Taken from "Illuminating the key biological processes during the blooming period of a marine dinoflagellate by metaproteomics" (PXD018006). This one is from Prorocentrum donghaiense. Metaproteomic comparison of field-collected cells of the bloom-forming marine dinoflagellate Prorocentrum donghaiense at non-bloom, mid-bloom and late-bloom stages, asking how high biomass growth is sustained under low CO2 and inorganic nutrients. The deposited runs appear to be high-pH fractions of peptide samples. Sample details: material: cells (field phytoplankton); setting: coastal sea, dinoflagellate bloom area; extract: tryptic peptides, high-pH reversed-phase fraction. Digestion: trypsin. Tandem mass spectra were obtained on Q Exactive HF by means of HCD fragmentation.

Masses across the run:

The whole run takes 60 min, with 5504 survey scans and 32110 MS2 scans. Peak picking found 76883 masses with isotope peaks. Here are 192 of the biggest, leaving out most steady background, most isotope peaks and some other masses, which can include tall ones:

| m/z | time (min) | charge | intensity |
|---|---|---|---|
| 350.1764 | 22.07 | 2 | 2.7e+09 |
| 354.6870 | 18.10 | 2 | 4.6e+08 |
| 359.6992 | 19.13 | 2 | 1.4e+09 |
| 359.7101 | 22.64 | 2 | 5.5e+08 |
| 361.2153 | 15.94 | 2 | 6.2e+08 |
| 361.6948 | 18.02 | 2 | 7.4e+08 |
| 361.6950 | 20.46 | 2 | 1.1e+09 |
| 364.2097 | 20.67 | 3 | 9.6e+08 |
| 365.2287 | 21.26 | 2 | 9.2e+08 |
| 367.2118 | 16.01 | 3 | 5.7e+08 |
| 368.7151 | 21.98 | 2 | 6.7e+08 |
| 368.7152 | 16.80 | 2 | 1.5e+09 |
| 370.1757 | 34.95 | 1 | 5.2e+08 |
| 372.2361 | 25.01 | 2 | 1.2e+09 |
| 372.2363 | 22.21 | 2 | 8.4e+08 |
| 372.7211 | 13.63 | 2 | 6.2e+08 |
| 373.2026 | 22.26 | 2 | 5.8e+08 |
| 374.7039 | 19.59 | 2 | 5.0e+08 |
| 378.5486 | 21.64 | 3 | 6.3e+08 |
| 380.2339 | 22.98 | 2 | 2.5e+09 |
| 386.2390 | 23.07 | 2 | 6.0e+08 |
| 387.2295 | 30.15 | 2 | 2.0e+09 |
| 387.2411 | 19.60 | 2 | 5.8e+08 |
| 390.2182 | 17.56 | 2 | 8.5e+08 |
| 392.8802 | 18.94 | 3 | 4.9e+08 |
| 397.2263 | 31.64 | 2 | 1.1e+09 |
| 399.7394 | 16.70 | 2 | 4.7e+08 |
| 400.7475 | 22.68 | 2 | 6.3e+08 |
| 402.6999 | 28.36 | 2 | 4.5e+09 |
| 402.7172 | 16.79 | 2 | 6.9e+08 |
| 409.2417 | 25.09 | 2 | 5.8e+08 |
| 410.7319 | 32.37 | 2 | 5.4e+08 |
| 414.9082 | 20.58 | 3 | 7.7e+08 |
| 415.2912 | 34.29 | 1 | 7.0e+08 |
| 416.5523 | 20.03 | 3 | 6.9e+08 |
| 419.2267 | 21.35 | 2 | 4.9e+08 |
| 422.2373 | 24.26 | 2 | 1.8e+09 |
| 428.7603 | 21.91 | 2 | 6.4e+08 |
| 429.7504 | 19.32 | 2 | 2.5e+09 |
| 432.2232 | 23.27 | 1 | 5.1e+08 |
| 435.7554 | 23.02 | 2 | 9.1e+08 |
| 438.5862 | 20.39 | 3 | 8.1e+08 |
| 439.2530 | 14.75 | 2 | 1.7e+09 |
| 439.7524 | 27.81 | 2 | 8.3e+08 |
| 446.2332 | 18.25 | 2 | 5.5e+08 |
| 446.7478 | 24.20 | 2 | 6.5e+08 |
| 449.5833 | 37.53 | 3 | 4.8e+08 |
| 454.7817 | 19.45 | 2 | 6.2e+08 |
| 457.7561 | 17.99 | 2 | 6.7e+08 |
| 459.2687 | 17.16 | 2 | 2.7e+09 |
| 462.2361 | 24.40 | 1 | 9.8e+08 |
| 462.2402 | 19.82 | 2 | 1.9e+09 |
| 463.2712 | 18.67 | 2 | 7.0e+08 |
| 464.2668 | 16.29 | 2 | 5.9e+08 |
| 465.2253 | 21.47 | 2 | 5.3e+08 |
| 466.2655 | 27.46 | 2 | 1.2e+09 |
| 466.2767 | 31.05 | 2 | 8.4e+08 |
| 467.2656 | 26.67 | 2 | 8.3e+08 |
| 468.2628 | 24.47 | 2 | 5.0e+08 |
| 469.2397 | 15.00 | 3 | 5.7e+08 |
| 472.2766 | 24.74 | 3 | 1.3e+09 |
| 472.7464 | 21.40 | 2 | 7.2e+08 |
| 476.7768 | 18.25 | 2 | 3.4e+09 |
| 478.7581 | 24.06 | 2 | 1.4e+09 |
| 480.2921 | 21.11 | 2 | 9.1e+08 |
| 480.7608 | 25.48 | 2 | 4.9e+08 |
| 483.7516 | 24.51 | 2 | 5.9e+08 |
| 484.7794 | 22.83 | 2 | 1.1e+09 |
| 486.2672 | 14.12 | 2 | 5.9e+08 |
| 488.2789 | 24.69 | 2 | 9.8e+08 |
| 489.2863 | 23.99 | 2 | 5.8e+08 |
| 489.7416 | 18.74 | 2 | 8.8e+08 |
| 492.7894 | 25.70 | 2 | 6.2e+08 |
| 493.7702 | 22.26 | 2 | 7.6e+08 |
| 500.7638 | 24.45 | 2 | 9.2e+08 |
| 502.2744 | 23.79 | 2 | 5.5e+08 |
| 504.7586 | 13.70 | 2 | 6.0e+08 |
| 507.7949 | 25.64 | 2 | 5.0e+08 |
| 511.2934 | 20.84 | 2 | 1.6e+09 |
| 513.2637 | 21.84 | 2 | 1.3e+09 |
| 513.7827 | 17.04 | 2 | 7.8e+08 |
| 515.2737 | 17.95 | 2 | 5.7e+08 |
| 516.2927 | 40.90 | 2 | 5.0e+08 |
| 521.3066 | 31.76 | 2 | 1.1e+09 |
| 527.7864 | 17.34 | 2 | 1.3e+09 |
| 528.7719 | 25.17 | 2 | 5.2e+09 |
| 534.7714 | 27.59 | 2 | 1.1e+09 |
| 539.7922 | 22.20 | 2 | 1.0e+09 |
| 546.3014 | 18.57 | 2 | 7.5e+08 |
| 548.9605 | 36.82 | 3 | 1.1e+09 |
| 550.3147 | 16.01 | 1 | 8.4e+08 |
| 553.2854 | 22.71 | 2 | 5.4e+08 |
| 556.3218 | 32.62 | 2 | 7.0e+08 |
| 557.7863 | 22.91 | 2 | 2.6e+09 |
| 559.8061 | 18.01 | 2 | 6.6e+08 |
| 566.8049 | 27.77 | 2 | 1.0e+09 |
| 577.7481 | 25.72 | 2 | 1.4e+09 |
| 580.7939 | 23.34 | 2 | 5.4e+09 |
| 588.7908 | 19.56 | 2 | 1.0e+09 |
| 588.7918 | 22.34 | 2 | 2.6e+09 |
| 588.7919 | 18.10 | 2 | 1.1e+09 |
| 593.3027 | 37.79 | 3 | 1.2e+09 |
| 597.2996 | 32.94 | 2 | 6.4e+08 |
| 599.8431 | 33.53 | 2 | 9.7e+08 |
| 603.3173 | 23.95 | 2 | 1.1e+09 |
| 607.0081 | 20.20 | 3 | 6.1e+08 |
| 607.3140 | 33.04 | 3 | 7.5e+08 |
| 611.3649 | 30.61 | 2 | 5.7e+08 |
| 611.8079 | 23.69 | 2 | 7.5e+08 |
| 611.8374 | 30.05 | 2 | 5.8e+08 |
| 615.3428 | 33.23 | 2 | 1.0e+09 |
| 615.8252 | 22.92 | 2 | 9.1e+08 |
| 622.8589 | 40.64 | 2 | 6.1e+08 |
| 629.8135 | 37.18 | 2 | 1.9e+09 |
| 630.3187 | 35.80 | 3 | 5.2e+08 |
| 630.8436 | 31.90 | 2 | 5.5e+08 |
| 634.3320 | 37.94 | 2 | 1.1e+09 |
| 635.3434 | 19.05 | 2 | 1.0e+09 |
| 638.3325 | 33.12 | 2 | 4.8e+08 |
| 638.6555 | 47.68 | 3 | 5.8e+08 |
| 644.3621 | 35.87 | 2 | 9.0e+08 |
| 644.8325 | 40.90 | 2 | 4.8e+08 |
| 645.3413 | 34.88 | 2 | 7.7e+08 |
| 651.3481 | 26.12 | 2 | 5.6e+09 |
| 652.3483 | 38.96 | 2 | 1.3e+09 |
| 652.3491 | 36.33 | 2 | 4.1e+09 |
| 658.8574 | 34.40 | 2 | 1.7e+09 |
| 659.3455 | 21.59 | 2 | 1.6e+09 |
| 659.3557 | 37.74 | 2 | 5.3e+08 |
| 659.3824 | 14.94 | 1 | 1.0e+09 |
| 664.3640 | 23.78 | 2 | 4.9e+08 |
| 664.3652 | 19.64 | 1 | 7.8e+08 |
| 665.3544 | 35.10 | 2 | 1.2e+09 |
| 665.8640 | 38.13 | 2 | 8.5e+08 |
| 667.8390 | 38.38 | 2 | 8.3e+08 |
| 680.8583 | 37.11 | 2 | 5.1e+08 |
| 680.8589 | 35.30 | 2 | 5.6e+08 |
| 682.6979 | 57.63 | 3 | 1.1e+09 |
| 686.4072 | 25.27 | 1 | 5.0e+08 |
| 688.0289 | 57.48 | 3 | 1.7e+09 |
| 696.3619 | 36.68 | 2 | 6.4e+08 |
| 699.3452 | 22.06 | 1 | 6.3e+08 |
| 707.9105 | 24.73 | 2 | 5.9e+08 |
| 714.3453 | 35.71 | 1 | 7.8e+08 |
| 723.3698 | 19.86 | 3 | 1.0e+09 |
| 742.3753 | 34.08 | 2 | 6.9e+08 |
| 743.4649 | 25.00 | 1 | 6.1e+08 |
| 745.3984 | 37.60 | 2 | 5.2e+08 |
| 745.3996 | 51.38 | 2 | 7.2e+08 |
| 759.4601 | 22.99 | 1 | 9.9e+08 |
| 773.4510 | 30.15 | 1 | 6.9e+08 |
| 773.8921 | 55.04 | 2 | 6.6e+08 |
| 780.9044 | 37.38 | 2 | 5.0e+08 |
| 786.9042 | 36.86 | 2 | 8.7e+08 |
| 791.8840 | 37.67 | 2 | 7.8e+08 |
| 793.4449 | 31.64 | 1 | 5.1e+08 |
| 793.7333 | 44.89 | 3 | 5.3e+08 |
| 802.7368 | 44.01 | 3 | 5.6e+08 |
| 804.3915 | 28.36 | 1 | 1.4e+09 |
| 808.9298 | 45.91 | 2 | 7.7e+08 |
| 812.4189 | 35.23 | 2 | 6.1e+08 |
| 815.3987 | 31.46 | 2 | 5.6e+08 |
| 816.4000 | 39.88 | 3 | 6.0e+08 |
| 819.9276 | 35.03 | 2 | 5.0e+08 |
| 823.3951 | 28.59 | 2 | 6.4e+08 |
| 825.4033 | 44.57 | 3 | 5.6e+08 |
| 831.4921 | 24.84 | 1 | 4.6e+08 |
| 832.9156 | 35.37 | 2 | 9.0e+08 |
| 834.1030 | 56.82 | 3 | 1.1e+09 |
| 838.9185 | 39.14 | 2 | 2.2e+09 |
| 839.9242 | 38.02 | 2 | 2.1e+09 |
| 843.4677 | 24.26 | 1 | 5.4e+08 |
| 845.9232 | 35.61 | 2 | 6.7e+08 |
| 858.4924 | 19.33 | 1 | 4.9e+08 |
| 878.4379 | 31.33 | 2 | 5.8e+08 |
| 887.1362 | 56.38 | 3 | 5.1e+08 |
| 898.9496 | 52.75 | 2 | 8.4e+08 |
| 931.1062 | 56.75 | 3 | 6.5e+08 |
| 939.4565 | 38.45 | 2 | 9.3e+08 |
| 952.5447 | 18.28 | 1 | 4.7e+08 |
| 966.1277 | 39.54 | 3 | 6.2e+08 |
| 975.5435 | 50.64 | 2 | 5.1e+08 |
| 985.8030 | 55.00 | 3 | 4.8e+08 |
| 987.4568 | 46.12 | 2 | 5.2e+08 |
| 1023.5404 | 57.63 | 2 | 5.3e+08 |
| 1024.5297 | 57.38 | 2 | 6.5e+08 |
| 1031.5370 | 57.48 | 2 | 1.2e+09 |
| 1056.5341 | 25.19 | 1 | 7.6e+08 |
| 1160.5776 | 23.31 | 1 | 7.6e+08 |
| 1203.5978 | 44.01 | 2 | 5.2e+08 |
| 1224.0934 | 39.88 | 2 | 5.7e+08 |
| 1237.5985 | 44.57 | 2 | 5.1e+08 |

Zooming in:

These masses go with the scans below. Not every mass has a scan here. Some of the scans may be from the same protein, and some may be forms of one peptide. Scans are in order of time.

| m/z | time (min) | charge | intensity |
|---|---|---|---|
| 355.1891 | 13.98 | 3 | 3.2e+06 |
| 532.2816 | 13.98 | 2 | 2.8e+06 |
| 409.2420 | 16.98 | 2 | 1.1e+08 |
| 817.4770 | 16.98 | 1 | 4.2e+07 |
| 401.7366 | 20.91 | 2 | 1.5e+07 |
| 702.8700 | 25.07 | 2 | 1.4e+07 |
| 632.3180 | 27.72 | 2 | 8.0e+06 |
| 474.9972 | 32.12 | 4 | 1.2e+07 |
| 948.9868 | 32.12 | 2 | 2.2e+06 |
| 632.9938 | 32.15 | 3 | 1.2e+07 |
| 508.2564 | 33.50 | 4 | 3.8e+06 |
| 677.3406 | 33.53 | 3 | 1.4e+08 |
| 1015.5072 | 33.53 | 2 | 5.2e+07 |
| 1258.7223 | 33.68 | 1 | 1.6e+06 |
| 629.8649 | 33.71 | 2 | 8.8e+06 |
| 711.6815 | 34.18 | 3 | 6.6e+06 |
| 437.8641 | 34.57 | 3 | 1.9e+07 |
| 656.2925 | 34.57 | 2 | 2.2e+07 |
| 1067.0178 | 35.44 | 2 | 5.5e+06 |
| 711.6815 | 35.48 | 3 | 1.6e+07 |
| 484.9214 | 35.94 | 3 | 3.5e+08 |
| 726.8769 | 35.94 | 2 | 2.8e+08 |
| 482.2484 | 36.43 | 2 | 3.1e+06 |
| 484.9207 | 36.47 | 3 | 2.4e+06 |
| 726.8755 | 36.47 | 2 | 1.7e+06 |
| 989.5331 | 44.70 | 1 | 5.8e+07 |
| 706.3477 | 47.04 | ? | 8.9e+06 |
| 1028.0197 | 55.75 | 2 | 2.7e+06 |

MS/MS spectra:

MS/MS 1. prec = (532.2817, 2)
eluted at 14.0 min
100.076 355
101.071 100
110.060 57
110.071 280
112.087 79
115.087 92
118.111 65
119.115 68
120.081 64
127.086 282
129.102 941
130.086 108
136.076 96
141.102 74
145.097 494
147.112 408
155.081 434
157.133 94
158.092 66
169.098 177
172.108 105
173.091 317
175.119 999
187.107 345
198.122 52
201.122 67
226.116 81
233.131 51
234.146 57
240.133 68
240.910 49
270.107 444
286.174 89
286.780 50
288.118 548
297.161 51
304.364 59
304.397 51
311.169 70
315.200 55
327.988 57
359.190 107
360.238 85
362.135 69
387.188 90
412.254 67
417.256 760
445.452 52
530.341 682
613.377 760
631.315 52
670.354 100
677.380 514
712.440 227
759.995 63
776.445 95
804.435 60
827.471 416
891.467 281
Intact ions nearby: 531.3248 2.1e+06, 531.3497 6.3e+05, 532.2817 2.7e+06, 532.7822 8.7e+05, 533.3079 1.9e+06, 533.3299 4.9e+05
Peptide candidates: {"ATDVM(+15.99)IGGKR": "secure"}
Protein: Adenosylhomocysteinase (PCOR1329_LOCUS9639, A0ABN9Q852, Prorocentrum cordatum)
Fragment assignments: y1 +R = 175.119, y3 +GK = 360.238, y4 +G = 417.256, y5 +I = 530.341, y6 +M(+15.99) = 677.380, y7 +V = 776.445, y8 +D = 891.467, b2 +AT = 173.091, b3 +D = 288.118, b4 +V = 387.188, y1-17 = 158.092, y6-64 = 613.377, y8-64 = 827.471, b2-18 = 155.081, b3-18 = 270.107, a2 = 145.097, a4 = 359.190, internal DVM(+15.99) = 362.135, imm. R-17 = 112.087

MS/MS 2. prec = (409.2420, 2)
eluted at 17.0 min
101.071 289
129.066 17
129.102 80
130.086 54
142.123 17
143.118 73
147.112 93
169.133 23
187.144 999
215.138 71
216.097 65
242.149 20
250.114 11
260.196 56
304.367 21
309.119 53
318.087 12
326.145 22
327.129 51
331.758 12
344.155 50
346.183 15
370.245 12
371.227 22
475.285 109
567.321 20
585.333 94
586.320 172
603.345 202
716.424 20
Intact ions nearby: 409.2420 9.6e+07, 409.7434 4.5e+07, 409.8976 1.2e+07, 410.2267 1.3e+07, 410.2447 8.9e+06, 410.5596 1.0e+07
Peptide candidates: {"TLQSQLK": "secure"}
Protein: PSI-F (PCOR1329_LOCUS39520, A0ABN9TIW7, Prorocentrum cordatum)
Fragment assignments: y1 +K = 147.112, y2 +L = 260.196, y4 +SQ = 475.285, y5 +Q = 603.345, y6 +L = 716.424, b2 +TL = 215.138, y1-18 = 129.102, y1-17 = 130.086, y3-18 = 370.245, y3-17 = 371.227, y5-18 = 585.333, y5-17 = 586.320, a2 = 187.144, internal QS = 216.097, internal LQ = 242.149, internal QSQ-18 = 326.145, internal QSQ = 344.155, imm. Q = 101.071

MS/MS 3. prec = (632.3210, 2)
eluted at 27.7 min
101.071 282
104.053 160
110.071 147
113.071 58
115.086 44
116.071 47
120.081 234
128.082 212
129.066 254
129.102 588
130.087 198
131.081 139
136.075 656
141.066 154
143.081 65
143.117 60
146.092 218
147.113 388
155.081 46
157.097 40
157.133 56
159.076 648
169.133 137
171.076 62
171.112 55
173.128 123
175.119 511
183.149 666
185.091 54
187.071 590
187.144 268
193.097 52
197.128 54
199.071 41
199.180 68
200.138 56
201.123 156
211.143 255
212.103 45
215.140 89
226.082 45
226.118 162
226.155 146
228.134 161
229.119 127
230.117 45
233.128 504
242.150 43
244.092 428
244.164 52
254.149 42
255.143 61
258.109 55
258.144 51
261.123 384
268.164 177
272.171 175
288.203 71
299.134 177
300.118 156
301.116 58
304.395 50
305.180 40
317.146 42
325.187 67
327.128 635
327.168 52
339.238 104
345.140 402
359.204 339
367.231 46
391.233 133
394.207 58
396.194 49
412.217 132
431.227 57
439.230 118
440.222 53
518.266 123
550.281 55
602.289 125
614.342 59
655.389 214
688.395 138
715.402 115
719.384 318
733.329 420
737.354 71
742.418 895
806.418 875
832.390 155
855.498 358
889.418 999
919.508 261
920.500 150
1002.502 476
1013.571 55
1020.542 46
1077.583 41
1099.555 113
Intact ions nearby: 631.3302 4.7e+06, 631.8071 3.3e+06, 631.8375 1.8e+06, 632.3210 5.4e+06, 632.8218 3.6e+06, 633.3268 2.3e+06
Peptide candidates: {"DAGTISGM(+15.99)NILR": "secure"}
Protein: Uncharacterized protein (PCOR1329_LOCUS55976, A0ABN9V9W4, Prorocentrum cordatum)
Fragment assignments: y1 +R = 175.119, y2 +L = 288.203, y6 = 719.384, y7 +S = 806.418, y8 +I = 919.508, y9 +T = 1020.542, y10 +G = 1077.583, b2 +DA = 187.071, b3 +G = 244.092, b4 +T = 345.140, y6-64 = 655.389, y7-64 = 742.418, y8-64 = 855.498, y10-64 = 1013.571, b3-18 = 226.082, b4-18 = 327.128, a2 = 159.076, a4 = 317.146, internal ISG = 258.144, imm. M = 104.053

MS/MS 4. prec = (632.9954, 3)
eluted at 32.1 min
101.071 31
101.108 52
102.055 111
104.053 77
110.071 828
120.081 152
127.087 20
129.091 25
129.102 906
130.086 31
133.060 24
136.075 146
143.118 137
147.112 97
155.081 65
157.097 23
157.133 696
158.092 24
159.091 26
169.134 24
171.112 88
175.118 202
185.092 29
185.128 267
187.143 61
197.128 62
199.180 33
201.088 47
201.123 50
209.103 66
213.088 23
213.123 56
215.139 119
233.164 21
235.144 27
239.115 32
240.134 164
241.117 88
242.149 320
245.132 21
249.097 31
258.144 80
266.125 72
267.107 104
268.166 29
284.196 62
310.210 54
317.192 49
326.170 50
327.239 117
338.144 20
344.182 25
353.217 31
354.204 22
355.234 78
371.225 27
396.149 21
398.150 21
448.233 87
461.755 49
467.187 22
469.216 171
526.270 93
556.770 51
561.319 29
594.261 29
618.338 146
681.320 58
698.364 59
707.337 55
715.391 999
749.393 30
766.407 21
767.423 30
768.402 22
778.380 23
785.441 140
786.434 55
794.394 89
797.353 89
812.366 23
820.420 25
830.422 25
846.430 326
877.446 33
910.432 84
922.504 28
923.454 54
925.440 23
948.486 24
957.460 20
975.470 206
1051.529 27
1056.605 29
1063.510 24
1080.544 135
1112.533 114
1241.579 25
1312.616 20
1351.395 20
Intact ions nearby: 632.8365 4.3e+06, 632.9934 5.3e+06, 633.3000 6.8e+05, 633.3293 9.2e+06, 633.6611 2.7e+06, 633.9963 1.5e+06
Peptide candidates: {"KELTLAEHEMPGLMAAR": "secure"}
Protein: Adenosylhomocysteinase (PCOR1329_LOCUS9639, A0ABN9Q852, Prorocentrum cordatum)
Fragment assignments: y1 +R = 175.118, y3 +AA = 317.192, y4 +M = 448.233, y5 +L = 561.319, y6 +G = 618.338, y7 +P = 715.391, y8 +M = 846.430, y9 +E = 975.470, y10 +H = 1112.533, y10^2+ = 556.770, y11 +E = 1241.579, y12 +A = 1312.616, y15^2+ +LTL = 820.420, b2 +KE = 258.144, b3 +L = 371.225, b7 = 785.441, b8 +H = 922.504, b8^2+ = 461.755, b9 +E = 1051.529, b9^2+ = 526.270, y1-17 = 158.092, y7-17 = 698.364, y9-18 = 957.460, b2-18 = 240.134, b2-17 = 241.117, b3-18 = 353.217, b3-17 = 354.204, b7-18 = 767.423, b7-17 = 768.402, a1 = 101.108, internal PG-28 = 127.087, internal GL-28 = 143.118, internal PG = 155.081, internal LA-28 = 157.133, internal GL = 171.112, internal LA = 185.128, internal LT-28 = 187.143, internal LT-18 = 197.128, internal AE = 201.088, internal LT = 215.139, internal EH-28 = 239.115, internal LM = 245.132, internal EH-18 = 249.097, internal EH = 267.107, internal PGL = 268.166, internal ELT-18 = 326.170, internal AEH = 338.144, internal ELT = 344.182, internal EHE = 396.149, internal HEM = 398.150, internal AEHE = 467.187, imm. E = 102.055, imm. M = 104.053, imm. H = 110.071

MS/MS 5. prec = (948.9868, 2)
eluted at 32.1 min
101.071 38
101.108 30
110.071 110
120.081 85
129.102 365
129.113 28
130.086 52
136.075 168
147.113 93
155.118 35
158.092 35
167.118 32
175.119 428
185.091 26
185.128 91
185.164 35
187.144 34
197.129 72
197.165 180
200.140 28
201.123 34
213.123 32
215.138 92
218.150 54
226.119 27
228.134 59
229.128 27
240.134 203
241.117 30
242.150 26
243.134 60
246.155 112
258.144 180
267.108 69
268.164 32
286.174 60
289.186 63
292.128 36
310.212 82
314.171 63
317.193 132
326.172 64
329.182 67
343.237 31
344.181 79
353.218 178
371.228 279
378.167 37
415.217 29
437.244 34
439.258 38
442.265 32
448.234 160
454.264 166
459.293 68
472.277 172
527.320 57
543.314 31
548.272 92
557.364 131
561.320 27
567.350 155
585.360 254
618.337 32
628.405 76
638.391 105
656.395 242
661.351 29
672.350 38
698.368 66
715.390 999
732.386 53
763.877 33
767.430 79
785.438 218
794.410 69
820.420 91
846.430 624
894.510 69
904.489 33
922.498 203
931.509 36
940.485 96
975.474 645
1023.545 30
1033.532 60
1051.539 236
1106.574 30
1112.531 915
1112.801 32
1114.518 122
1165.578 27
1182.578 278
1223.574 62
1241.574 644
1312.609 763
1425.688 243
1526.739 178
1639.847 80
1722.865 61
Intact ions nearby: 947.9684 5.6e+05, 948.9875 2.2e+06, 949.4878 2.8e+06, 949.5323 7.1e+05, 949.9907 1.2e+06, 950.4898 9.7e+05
Same neutral mass as scan 4, at another charge and at about the same time. The peaks in common include that scan's y6, y7, y8, y9, y10, y11, y12 and y15^2+.
Peptide candidates: {"KELTLAEHEMPGLMAAR": "secure"}
Protein: Adenosylhomocysteinase (PCOR1329_LOCUS9639, A0ABN9Q852, Prorocentrum cordatum)
Fragment assignments: y1 +R = 175.119, y2 +A = 246.155, y3 +A = 317.193, y4 +M = 448.234, y5 +L = 561.320, y6 +G = 618.337, y7 +P = 715.390, y8 +M = 846.430, y9 +E = 975.474, y10 +H = 1112.531, y11 +E = 1241.574, y12 +A = 1312.609, y13 +L = 1425.688, y14 +T = 1526.739, y14^2+ = 763.877, y15^2+ +L = 820.420, b2 +KE = 258.144, b3 +L = 371.228, b4 +T = 472.277, b5 +L = 585.360, b6 +A = 656.395, b7 +E = 785.438, b8 +H = 922.498, b9 +E = 1051.539, b10 +M = 1182.578, b16 = 1722.865, y1-17 = 158.092, y2-17 = 229.128, y7-17 = 698.368, y11-18 = 1223.574, b2-18 = 240.134, b2-17 = 241.117, b3-18 = 353.218, b4-18 = 454.264, b5-18 = 567.350, b6-18 = 638.391, b7-18 = 767.430, b8-18 = 904.489, b9-18 = 1033.532, a1 = 101.108, a3 = 343.237, a5 = 557.364, a6 = 628.405, a9 = 1023.545, internal LA = 185.128, internal LT-28 = 187.144, internal LT-18 = 197.129, internal LT = 215.138, internal EL = 243.134, internal EH = 267.108, internal PGL = 268.164, internal TLA = 286.174, internal LAE = 314.171, internal ELT-18 = 326.172, internal ELT = 344.181, internal TLAE = 415.217, imm. H = 110.071, imm. R = 129.113

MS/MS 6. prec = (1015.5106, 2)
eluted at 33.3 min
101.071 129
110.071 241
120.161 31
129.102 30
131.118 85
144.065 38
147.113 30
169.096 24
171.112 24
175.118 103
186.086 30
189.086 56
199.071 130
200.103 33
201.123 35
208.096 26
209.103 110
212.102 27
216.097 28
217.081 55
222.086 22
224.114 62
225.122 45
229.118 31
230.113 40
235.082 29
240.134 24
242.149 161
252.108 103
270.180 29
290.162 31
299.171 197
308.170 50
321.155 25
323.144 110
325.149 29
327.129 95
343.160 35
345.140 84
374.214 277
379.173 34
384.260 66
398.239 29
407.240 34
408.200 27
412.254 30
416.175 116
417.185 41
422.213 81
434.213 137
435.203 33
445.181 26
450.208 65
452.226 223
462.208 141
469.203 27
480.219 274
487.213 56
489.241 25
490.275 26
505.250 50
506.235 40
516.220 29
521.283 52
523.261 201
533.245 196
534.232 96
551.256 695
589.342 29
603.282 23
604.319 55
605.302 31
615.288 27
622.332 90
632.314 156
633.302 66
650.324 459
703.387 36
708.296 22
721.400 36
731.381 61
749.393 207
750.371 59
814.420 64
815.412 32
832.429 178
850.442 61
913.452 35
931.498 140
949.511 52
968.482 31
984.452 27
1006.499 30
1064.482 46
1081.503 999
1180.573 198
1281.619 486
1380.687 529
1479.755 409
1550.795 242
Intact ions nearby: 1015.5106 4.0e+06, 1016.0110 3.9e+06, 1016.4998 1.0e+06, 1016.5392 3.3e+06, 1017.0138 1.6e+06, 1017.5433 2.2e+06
Peptide candidates: {"EVNHAVVTVPAYFNDAQR": "secure"}
Protein: Uncharacterized protein (PCOR1329_LOCUS55976, A0ABN9V9W4, Prorocentrum cordatum)
Fragment assignments: y1 +R = 175.118, y3 +AQ = 374.214, y4 +D = 489.241, y5 +N = 603.282, y8 +AYF = 984.452, y9 +P = 1081.503, y10 +V = 1180.573, y11 +T = 1281.619, y12 +V = 1380.687, y13 +V = 1479.755, y14 +A = 1550.795, b2 +EV = 229.118, b3 +N = 343.160, b4 +H = 480.219, b5 +A = 551.256, b6 +V = 650.324, b7 +V = 749.393, b8 +T = 850.442, b9 +V = 949.511, y9-17 = 1064.482, b3-18 = 325.149, b4-18 = 462.208, b5-18 = 533.245, b5-17 = 534.232, b6-18 = 632.314, b6-17 = 633.302, b7-18 = 731.381, b8-18 = 832.429, b9-18 = 931.498, a2 = 201.123, a4 = 452.226, a5 = 523.261, a6 = 622.332, a7 = 721.400, p-18^2+ = 1006.499, internal PA = 169.096, internal AV = 171.112, internal AQ = 200.103, internal HA = 209.103, internal NH-28 = 224.114, internal NH = 252.108, internal AVV = 270.180, internal HAV = 308.170, internal NHA = 323.144, internal HAVV = 407.240, internal VNHA = 422.213, internal PAYFND = 708.296, imm. Q = 101.071, imm. H = 110.071

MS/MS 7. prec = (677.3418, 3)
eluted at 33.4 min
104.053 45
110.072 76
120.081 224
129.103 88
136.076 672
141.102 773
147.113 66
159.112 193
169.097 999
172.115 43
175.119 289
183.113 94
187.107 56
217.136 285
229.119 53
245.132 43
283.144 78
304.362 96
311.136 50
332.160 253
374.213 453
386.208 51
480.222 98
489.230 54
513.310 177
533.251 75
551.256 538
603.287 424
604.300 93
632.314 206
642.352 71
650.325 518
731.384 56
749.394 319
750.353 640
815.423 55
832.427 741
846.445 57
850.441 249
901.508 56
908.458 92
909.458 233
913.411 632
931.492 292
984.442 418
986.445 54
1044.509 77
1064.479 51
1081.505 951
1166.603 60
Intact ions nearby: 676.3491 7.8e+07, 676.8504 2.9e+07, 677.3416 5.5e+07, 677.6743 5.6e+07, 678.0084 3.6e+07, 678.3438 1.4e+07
The same neutral mass as scan 6, at another charge and at about the same time. The peaks in common include scan 6's b6, b7, b8, y1, y3, y5, y8 and y9.
Peptide candidates: {"EVNHAVVTVPAYFNDAQR": "secure"}
Protein: Uncharacterized protein (PCOR1329_LOCUS55976, A0ABN9V9W4, Prorocentrum cordatum)
Fragment assignments: y1 +R = 175.119, y3 +AQ = 374.213, y5 +ND = 603.287, y6 +F = 750.353, y7 +Y = 913.411, y8 +A = 984.442, y9 +P = 1081.505, b2 +EV = 229.119, b4 +NH = 480.222, b5 +A = 551.256, b6 +V = 650.325, b7 +V = 749.394, b8 +T = 850.441, y9-17 = 1064.479, b5-18 = 533.251, b6-18 = 632.314, b7-18 = 731.384, b8-18 = 832.427, b9-18 = 931.492, internal PA-28 = 141.102, internal PA = 169.097, internal PAY = 332.160, imm. H = 110.072, imm. F = 120.081, imm. Y = 136.076

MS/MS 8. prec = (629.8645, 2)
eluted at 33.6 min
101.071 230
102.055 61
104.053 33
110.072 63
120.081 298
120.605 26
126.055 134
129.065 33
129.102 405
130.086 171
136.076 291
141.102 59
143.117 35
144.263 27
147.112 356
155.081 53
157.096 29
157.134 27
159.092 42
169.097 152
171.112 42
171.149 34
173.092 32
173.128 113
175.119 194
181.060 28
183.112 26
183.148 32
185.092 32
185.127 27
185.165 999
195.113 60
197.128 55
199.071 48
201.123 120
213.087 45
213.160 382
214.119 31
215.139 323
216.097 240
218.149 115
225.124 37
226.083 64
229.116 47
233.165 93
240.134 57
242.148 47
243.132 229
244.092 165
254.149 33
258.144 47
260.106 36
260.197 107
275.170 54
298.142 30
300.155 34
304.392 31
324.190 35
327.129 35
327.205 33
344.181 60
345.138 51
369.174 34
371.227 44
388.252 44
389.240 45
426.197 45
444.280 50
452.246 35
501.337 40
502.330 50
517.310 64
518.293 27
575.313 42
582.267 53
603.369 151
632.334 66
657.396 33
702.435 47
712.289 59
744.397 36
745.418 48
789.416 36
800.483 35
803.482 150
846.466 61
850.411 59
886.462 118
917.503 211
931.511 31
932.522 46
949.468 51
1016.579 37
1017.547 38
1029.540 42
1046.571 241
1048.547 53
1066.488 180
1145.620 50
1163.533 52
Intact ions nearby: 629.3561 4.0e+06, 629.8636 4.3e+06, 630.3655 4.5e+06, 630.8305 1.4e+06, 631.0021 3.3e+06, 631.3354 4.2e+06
Peptide candidates: {"LVNETVTIELK": "secure"}
Protein: Small nuclear ribonucleoprotein Sm D1 (PCOR1329_LOCUS4903, A0ABN9PX75, Prorocentrum cordatum)
Fragment assignments: y1 +K = 147.112, y2 +L = 260.197, y3 +E = 389.240, y4 +I = 502.330, y5 +T = 603.369, y6 +V = 702.435, y7 +T = 803.482, y8 +E = 932.522, y9 +N = 1046.571, y10 +V = 1145.620, b2 +LV = 213.160, b3 +N = 327.205, y1-18 = 129.102, y1-17 = 130.086, y3-18 = 371.227, y9-17 = 1029.540, a2 = 185.165, internal NET-18 = 327.129, internal TIE = 344.181, internal NET = 345.138, imm. E = 102.055

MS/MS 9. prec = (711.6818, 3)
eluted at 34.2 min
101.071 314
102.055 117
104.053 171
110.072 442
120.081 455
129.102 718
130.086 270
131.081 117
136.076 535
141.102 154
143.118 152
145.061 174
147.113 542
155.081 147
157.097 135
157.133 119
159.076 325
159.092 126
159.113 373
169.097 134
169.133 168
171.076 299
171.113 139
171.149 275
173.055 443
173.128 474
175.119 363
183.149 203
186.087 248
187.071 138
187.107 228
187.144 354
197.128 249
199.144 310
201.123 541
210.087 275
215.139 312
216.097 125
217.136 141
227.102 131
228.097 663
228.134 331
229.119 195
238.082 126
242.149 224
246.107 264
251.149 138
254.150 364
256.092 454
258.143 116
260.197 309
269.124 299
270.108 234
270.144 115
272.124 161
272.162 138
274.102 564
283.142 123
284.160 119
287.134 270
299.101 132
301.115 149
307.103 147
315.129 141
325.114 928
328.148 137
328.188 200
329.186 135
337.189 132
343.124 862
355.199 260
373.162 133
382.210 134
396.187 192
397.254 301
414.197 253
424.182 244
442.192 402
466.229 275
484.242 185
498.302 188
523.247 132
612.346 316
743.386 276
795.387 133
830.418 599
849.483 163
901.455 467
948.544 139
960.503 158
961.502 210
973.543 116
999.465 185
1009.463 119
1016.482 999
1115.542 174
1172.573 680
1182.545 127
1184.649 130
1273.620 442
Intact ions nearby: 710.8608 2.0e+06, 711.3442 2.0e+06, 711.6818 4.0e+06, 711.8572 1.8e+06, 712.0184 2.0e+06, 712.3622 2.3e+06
Peptide candidates: {"N(+0.98)GTSVQGTLTGVDASMNTHLK isolated at M+1": "probable"}
Protein: Small nuclear ribonucleoprotein Sm D1 (PCOR1329_LOCUS4903, A0ABN9PX75, Prorocentrum cordatum)
Fragment assignments: y1 +K = 147.113, y2 +L = 260.197, y3 +H = 397.254, y4 +T = 498.302, y5 +N = 612.346, y6 +M = 743.386, y7 +S = 830.418, y8 +A = 901.455, y9 +D = 1016.482, y10 +V = 1115.542, y11 +G = 1172.573, y12 +T = 1273.620, b2 +N(+0.98)G = 173.055, b3 +T = 274.102, y1-18 = 129.102, y1-17 = 130.086, b3-18 = 256.092, b4-18 = 343.124, b5-18 = 442.192, b11-18 = 999.465, a2 = 145.061, a3 = 246.107, internal GTL-18 = 254.150, internal TGV = 258.143, internal QGT-18 = 269.124, internal GVD = 272.124, internal GTL = 272.162, internal QGT = 287.134, imm. Q = 101.071, imm. M = 104.053, imm. H = 110.072

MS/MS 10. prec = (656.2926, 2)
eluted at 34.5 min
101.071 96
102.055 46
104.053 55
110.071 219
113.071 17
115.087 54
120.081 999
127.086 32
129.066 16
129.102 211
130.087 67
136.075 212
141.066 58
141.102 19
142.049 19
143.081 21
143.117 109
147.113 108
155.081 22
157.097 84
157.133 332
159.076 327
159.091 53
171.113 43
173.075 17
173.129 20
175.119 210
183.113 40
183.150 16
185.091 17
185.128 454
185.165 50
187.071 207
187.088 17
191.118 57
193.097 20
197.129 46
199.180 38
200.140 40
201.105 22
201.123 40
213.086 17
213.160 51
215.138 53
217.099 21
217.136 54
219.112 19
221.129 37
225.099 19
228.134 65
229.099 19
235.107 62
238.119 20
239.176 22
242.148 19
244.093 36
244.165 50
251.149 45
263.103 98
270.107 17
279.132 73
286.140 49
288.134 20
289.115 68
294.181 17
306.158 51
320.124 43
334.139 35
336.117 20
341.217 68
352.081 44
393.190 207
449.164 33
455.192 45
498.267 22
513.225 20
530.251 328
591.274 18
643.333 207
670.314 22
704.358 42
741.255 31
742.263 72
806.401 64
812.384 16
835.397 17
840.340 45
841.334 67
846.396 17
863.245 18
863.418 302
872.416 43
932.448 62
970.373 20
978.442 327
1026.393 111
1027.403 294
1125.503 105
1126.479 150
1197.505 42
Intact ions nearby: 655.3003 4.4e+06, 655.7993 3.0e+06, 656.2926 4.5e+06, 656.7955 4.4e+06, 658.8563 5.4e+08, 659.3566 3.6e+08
Peptide candidates: {"N(+0.98)AFDGYIHSMR": "secure"}
Protein: Uncharacterized protein (PCOR1329_LOCUS55976, A0ABN9V9W4, Prorocentrum cordatum)
Fragment assignments: y1 +R = 175.119, y2 +M = 306.158, y3 +S = 393.190, y4 +H = 530.251, y5 +I = 643.333, y6 +Y = 806.401, y7 +G = 863.418, y8 +D = 978.442, y9 +F = 1125.503, b2 +N(+0.98)A = 187.071, b3 +F = 334.139, b4 +D = 449.164, y4-17 = 513.225, y7-17 = 846.396, a2 = 159.076, internal AF-28 = 191.118, internal AF = 219.112, internal HS = 225.099, internal FD-28 = 235.107, internal IH = 251.149, internal FD = 263.103, internal FDG = 320.124, internal DGY = 336.117, imm. M = 104.053, imm. H = 110.071, imm. F = 120.081, imm. Y = 136.075

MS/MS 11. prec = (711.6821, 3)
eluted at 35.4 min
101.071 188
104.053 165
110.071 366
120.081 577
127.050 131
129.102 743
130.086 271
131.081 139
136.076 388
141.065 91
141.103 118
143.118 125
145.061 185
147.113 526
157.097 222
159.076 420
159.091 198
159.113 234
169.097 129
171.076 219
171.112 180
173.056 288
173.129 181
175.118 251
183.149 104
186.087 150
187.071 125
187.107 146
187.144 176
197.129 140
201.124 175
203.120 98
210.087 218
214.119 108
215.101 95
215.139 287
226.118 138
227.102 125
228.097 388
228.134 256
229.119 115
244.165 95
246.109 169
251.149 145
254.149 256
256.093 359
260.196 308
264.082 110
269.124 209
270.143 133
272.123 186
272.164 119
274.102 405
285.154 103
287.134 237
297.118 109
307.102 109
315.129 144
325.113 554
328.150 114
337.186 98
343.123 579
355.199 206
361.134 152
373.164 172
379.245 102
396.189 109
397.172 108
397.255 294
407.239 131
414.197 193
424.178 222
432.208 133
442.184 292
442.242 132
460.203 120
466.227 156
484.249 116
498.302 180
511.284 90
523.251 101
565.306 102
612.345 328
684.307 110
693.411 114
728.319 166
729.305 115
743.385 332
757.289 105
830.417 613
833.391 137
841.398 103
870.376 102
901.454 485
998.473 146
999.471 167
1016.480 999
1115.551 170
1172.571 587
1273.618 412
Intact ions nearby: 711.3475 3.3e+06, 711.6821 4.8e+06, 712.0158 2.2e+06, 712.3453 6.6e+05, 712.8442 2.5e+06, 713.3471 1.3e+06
Peptide candidates: {"N(+0.98)GTSVQGTLTGVDASMNTHLK isolated at M+1": "probable"}
Protein: Small nuclear ribonucleoprotein Sm D1 (PCOR1329_LOCUS4903, A0ABN9PX75, Prorocentrum cordatum)
Fragment assignments: y1 +K = 147.113, y2 +L = 260.196, y3 +H = 397.255, y4 +T = 498.302, y5 +N = 612.345, y6 +M = 743.385, y7 +S = 830.417, y8 +A = 901.454, y9 +D = 1016.480, y10 +V = 1115.551, y11 +G = 1172.571, y12 +T = 1273.618, b2 +N(+0.98)G = 173.056, b3 +T = 274.102, b4 +S = 361.134, b5 +V = 460.203, y1-18 = 129.102, y1-17 = 130.086, y3-18 = 379.245, y9-18 = 998.473, b3-18 = 256.093, b4-18 = 343.123, b8-18 = 728.319, b8-17 = 729.305, b9-18 = 841.398, b11-18 = 999.471, a2 = 145.061, a3 = 246.109, a5 = 432.208, internal GT-28 = 131.081, internal GT-18 = 141.065, internal GV = 157.097, internal GT = 159.076, internal SV-28 = 159.113, internal SV-18 = 169.097, internal QG = 186.087, internal DA = 187.071, internal SV = 187.107, internal TL-28 = 187.144, internal TL-18 = 197.129, internal VD = 215.101, internal TL = 215.139, internal VQ = 228.134, internal HL = 251.149, internal QGT-18 = 269.124, internal GVD = 272.123, internal VQG = 285.154, internal QGT = 287.134, imm. Q = 101.071, imm. M = 104.053, imm. H = 110.071

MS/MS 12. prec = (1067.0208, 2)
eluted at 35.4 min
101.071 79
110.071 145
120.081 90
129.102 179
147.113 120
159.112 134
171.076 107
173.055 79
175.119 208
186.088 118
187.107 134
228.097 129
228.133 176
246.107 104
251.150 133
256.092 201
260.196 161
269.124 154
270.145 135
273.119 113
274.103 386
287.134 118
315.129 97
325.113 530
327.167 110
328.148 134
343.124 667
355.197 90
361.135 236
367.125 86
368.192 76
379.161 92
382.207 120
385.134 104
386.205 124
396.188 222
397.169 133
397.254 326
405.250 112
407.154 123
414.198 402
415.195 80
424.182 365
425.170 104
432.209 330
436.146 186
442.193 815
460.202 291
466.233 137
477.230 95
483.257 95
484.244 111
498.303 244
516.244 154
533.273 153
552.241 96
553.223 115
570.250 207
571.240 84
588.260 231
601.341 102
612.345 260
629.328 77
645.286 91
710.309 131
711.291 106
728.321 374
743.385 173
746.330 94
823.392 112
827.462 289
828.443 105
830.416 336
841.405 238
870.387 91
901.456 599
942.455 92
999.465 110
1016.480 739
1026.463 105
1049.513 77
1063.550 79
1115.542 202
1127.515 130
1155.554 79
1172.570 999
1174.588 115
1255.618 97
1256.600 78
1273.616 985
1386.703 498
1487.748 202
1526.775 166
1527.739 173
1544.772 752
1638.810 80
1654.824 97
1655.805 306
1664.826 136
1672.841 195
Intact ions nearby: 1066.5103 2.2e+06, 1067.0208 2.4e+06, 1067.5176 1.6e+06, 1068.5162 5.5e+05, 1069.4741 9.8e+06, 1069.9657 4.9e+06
Peptide candidates: {"N(+0.98)GTSVQGTLTGVDASMNTHLK isolated at M+1": "probable"}
Protein: Small nuclear ribonucleoprotein Sm D1 (PCOR1329_LOCUS4903, A0ABN9PX75, Prorocentrum cordatum)
Fragment assignments: y1 +K = 147.113, y2 +L = 260.196, y3 +H = 397.254, y4 +T = 498.303, y5 +N = 612.345, y6 +M = 743.385, y7 +S = 830.416, y8 +A = 901.456, y9 +D = 1016.480, y10 +V = 1115.542, y11 +G = 1172.570, y12 +T = 1273.616, y13 +L = 1386.703, y14 +T = 1487.748, y15 +G = 1544.772, y16 +Q = 1672.841, b2 +N(+0.98)G = 173.055, b3 +T = 274.103, b4 +S = 361.135, b5 +V = 460.202, b6 +Q = 588.260, b7 +G = 645.286, b8 +T = 746.330, y1-18 = 129.102, y11-17 = 1155.554, y12-18 = 1255.618, y12-17 = 1256.600, y15-17 = 1527.739, y16-18 = 1654.824, y16-17 = 1655.805, b3-18 = 256.092, b4-18 = 343.124, b5-18 = 442.193, b6-18 = 570.250, b6-17 = 571.240, b8-18 = 728.321, b9-18 = 841.405, b10-18 = 942.455, b11-18 = 999.465, a3 = 246.107, a5 = 432.209, internal SV-28 = 159.112, internal QG = 186.088, internal SV = 187.107, internal VQ = 228.133, internal HL = 251.150, internal QGT-18 = 269.124, internal QGT = 287.134, internal VQGT = 386.205, imm. Q = 101.071, imm. H = 110.071

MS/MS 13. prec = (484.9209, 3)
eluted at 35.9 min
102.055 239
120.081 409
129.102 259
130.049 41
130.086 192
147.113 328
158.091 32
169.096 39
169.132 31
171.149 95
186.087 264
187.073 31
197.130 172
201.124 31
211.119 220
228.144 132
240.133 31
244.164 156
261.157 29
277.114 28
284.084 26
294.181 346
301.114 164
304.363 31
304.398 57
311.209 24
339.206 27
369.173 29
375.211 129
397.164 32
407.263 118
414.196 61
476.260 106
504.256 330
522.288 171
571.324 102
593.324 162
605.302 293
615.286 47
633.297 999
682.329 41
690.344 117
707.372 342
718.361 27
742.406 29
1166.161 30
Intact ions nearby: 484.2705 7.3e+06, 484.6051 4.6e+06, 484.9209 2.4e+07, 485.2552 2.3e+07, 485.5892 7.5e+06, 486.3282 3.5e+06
Peptide candidates: {"ARFEEINADLFK": "secure"}
Protein: Uncharacterized protein (PCOR1329_LOCUS55976, A0ABN9V9W4, Prorocentrum cordatum)
Fragment assignments: y1 +K = 147.113, y2 +F = 294.181, y3 +L = 407.263, y4 +D = 522.288, y5 +A = 593.324, y6 +N = 707.372, b2 +AR = 228.144, b3 +F = 375.211, b4 +E = 504.256, b5 +E = 633.297, y1-18 = 129.102, y1-17 = 130.086, y6-17 = 690.344, b2-17 = 211.119, b5-18 = 615.286, a4 = 476.260, a5 = 605.302, internal NA-28 = 158.091, internal NA = 186.087, internal AD = 187.073, internal LF = 261.157, internal FE = 277.114, internal NAD = 301.114, internal INAD = 414.196, imm. E = 102.055, imm. F = 120.081

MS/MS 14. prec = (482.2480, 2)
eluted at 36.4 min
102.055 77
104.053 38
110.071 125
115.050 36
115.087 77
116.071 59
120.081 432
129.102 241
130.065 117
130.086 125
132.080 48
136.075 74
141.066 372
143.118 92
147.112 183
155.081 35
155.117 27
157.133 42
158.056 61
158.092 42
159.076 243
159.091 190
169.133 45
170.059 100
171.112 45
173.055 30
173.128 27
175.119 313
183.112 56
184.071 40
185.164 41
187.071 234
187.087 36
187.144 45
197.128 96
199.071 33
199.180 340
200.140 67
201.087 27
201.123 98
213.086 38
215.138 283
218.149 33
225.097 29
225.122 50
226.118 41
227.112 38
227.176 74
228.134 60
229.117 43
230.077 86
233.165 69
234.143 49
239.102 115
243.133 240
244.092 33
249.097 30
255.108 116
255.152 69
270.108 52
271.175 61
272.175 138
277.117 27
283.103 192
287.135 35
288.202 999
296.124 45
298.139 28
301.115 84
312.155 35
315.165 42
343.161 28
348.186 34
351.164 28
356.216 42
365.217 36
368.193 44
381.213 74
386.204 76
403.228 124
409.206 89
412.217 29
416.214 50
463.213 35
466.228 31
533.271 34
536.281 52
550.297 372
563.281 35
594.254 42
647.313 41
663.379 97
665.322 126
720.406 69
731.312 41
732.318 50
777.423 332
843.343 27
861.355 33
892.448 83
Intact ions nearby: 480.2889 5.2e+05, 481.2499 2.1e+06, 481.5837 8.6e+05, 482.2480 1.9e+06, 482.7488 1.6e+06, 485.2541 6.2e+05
Peptide candidates: {"ADGGIFDLR": "secure"}
Protein: Uncharacterized protein (PCOR1329_LOCUS78623, A0ABN9XPF7, Prorocentrum cordatum)
Fragment assignments: y1 +R = 175.119, y2 +L = 288.202, y3 +D = 403.228, y4 +F = 550.297, y5 +I = 663.379, y6 +G = 720.406, y7 +G = 777.423, y8 +D = 892.448, b2 +AD = 187.071, b3 +G = 244.092, b4 +G = 301.115, y1-17 = 158.092, y2-17 = 271.175, y3-17 = 386.204, y4-17 = 533.271, b4-18 = 283.103, a2 = 159.076, internal GGI = 228.134, internal DGG = 230.077, internal DGGI = 343.161, imm. F = 120.081

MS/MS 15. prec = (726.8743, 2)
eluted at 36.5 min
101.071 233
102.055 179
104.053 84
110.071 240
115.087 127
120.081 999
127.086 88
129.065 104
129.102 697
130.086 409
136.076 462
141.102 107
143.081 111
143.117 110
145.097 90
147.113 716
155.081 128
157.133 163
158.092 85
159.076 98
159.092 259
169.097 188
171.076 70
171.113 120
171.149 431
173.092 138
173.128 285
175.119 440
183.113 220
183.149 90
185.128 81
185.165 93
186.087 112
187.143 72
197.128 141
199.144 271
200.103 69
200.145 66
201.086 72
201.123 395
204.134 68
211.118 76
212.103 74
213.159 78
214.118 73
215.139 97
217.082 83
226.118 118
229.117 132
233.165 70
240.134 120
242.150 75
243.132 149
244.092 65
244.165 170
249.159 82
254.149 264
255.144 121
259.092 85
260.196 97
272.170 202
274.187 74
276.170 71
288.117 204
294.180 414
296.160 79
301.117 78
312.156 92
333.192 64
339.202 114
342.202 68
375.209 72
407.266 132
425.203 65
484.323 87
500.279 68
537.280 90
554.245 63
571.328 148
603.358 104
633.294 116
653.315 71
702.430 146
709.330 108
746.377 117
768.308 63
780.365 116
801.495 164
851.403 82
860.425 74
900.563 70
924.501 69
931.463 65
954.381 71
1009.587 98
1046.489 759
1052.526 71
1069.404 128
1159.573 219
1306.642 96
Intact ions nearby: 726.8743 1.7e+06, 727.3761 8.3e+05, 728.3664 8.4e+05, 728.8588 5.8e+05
The same neutral mass as scan 13, at another charge. The peaks in common include scan 13's b5, y1, y2 and y3.
Peptide candidates: {"ARFEEINADLFK": "secure"}
Protein: Uncharacterized protein (PCOR1329_LOCUS55976, A0ABN9V9W4, Prorocentrum cordatum)
Fragment assignments: y1 +K = 147.113, y2 +F = 294.180, y3 +L = 407.266, b5 = 633.294, b6 +I = 746.377, b7 +N = 860.425, b8 +A = 931.463, b9 +D = 1046.489, b10 +L = 1159.573, b11 +F = 1306.642, y1-18 = 129.102, y1-17 = 130.086, y2-18 = 276.170, b2-17 = 211.118, imm. E = 102.055, imm. F = 120.081

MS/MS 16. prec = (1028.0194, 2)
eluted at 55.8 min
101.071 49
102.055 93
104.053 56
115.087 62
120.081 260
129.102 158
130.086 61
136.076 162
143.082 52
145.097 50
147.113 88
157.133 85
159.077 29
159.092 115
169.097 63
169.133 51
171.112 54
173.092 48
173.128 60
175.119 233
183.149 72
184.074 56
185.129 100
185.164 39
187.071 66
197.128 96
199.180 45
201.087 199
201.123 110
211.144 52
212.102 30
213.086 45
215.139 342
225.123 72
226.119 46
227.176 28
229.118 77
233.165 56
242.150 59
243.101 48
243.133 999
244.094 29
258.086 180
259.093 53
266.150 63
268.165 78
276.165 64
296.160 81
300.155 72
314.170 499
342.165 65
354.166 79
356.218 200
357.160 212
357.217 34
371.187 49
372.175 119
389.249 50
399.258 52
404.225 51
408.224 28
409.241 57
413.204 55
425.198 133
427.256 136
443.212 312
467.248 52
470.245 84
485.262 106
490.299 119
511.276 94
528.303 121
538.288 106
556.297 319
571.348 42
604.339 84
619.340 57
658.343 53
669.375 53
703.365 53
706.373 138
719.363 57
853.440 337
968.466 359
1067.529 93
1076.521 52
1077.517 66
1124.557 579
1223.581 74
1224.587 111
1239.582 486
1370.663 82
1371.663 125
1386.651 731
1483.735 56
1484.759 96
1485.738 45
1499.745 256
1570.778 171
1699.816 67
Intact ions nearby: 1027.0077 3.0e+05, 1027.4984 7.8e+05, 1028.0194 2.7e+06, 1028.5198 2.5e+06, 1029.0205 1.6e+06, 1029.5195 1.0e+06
Peptide candidates: {"IEIEGLFEGVDFSETLSR(+14.02)": "outside chance", "IEIEGLFEGVDFSE(+14.02)TLSR": "outside chance"}
The peaks do not settle the modification site.
Protein: Uncharacterized protein (PCOR1329_LOCUS55976, A0ABN9V9W4, Prorocentrum cordatum), if the peptide is right
Fragment assignments (top candidate): y2 +SR(+14.02) = 276.165, y3 +L = 389.249, y4 +T = 490.299, y5 +E = 619.340, y6 +S = 706.373, y7 +F = 853.440, y8 +D = 968.466, y9 +V = 1067.529, y10 +G = 1124.557, y14 = 1570.778, y15 +E = 1699.816, b2 +IE = 243.133, b3 +I = 356.218, b4 +E = 485.262, b2-18 = 225.123, b4-18 = 467.248, a2 = 215.139, internal IEG = 300.155, internal EIE-18 = 354.166, internal EIE = 372.175, imm. E = 102.055, imm. F = 120.081

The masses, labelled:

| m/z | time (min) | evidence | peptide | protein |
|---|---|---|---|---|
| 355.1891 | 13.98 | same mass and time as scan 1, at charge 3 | ATDVM(+15.99)IGGKR | Adenosylhomocysteinase (A0ABN9Q852) |
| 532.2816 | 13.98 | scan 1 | ATDVM(+15.99)IGGKR | Adenosylhomocysteinase (A0ABN9Q852) |
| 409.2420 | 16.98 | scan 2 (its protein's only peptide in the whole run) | TLQSQLK | PSI-F (A0ABN9TIW7) (rests on one peptide) |
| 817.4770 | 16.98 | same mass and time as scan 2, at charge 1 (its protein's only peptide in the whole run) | TLQSQLK | PSI-F (A0ABN9TIW7) (rests on one peptide) |
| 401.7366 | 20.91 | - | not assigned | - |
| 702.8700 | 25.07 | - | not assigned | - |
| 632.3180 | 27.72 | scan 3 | DAGTISGM(+15.99)NILR | Uncharacterized protein (A0ABN9V9W4) |
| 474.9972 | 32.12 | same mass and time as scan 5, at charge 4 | KELTLAEHEMPGLMAAR | Adenosylhomocysteinase (A0ABN9Q852) |
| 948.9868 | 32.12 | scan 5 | KELTLAEHEMPGLMAAR | Adenosylhomocysteinase (A0ABN9Q852) |
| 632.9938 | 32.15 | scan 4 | KELTLAEHEMPGLMAAR | Adenosylhomocysteinase (A0ABN9Q852) |
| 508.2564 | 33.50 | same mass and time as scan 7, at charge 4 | EVNHAVVTVPAYFNDAQR | Uncharacterized protein (A0ABN9V9W4) |
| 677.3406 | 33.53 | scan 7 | EVNHAVVTVPAYFNDAQR | Uncharacterized protein (A0ABN9V9W4) |
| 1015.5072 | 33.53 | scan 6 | EVNHAVVTVPAYFNDAQR | Uncharacterized protein (A0ABN9V9W4) |
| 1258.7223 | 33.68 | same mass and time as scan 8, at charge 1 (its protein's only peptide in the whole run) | LVNETVTIELK | Small nuclear ribonucleoprotein Sm D1 (A0ABN9PX75) (rests on one peptide) |
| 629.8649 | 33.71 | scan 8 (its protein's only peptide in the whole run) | LVNETVTIELK | Small nuclear ribonucleoprotein Sm D1 (A0ABN9PX75) (rests on one peptide) |
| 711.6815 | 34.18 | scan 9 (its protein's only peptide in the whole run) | N(+0.98)GTSVQGTLTGVDASMNTHLK isolated at M+1 | Small nuclear ribonucleoprotein Sm D1 (A0ABN9PX75) (rests on one peptide) |
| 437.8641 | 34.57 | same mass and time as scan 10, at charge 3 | N(+0.98)AFDGYIHSMR | Uncharacterized protein (A0ABN9V9W4) |
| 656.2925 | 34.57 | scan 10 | N(+0.98)AFDGYIHSMR | Uncharacterized protein (A0ABN9V9W4) |
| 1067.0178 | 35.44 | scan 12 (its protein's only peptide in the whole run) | N(+0.98)GTSVQGTLTGVDASMNTHLK isolated at M+1 | Small nuclear ribonucleoprotein Sm D1 (A0ABN9PX75) (rests on one peptide) |
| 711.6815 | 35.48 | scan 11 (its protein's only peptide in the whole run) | N(+0.98)GTSVQGTLTGVDASMNTHLK isolated at M+1 | Small nuclear ribonucleoprotein Sm D1 (A0ABN9PX75) (rests on one peptide) |
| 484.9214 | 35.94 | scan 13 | ARFEEINADLFK | Uncharacterized protein (A0ABN9V9W4) |
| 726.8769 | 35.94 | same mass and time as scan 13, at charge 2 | ARFEEINADLFK | Uncharacterized protein (A0ABN9V9W4) |
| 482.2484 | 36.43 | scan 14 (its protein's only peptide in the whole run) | ADGGIFDLR | Uncharacterized protein (A0ABN9XPF7) (rests on one peptide) |
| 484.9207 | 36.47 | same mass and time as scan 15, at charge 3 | ARFEEINADLFK | Uncharacterized protein (A0ABN9V9W4) |
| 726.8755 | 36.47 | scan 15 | ARFEEINADLFK | Uncharacterized protein (A0ABN9V9W4) |
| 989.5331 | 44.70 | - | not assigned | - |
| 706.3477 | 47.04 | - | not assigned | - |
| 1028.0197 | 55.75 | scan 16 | IEIEGLFEGVDFSETLSR(+14.02) (only a guess) | Uncharacterized protein (A0ABN9V9W4), if the peptide is right |

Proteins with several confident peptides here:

- Scans 1, 4 and 5: 2 peptides of Adenosylhomocysteinase (PCOR1329_LOCUS9639, A0ABN9Q852, Prorocentrum cordatum). These scans cover residues 17-33 and 246-255 of its 474 residues.
- Scans 3, 6, 7, 10, 13 and 15: 4 peptides of Uncharacterized protein (PCOR1329_LOCUS55976, A0ABN9V9W4, Prorocentrum cordatum). These scans cover residues 162-179, 184-195, 322-333 and 559-569 of its 1576 residues. Scan 16 may belong here too.
- Scans 8, 9, 11 and 12: 2 peptides of Small nuclear ribonucleoprotein Sm D1 (PCOR1329_LOCUS4903, A0ABN9PX75, Prorocentrum cordatum). These scans cover residues 10-41 of its 125 residues.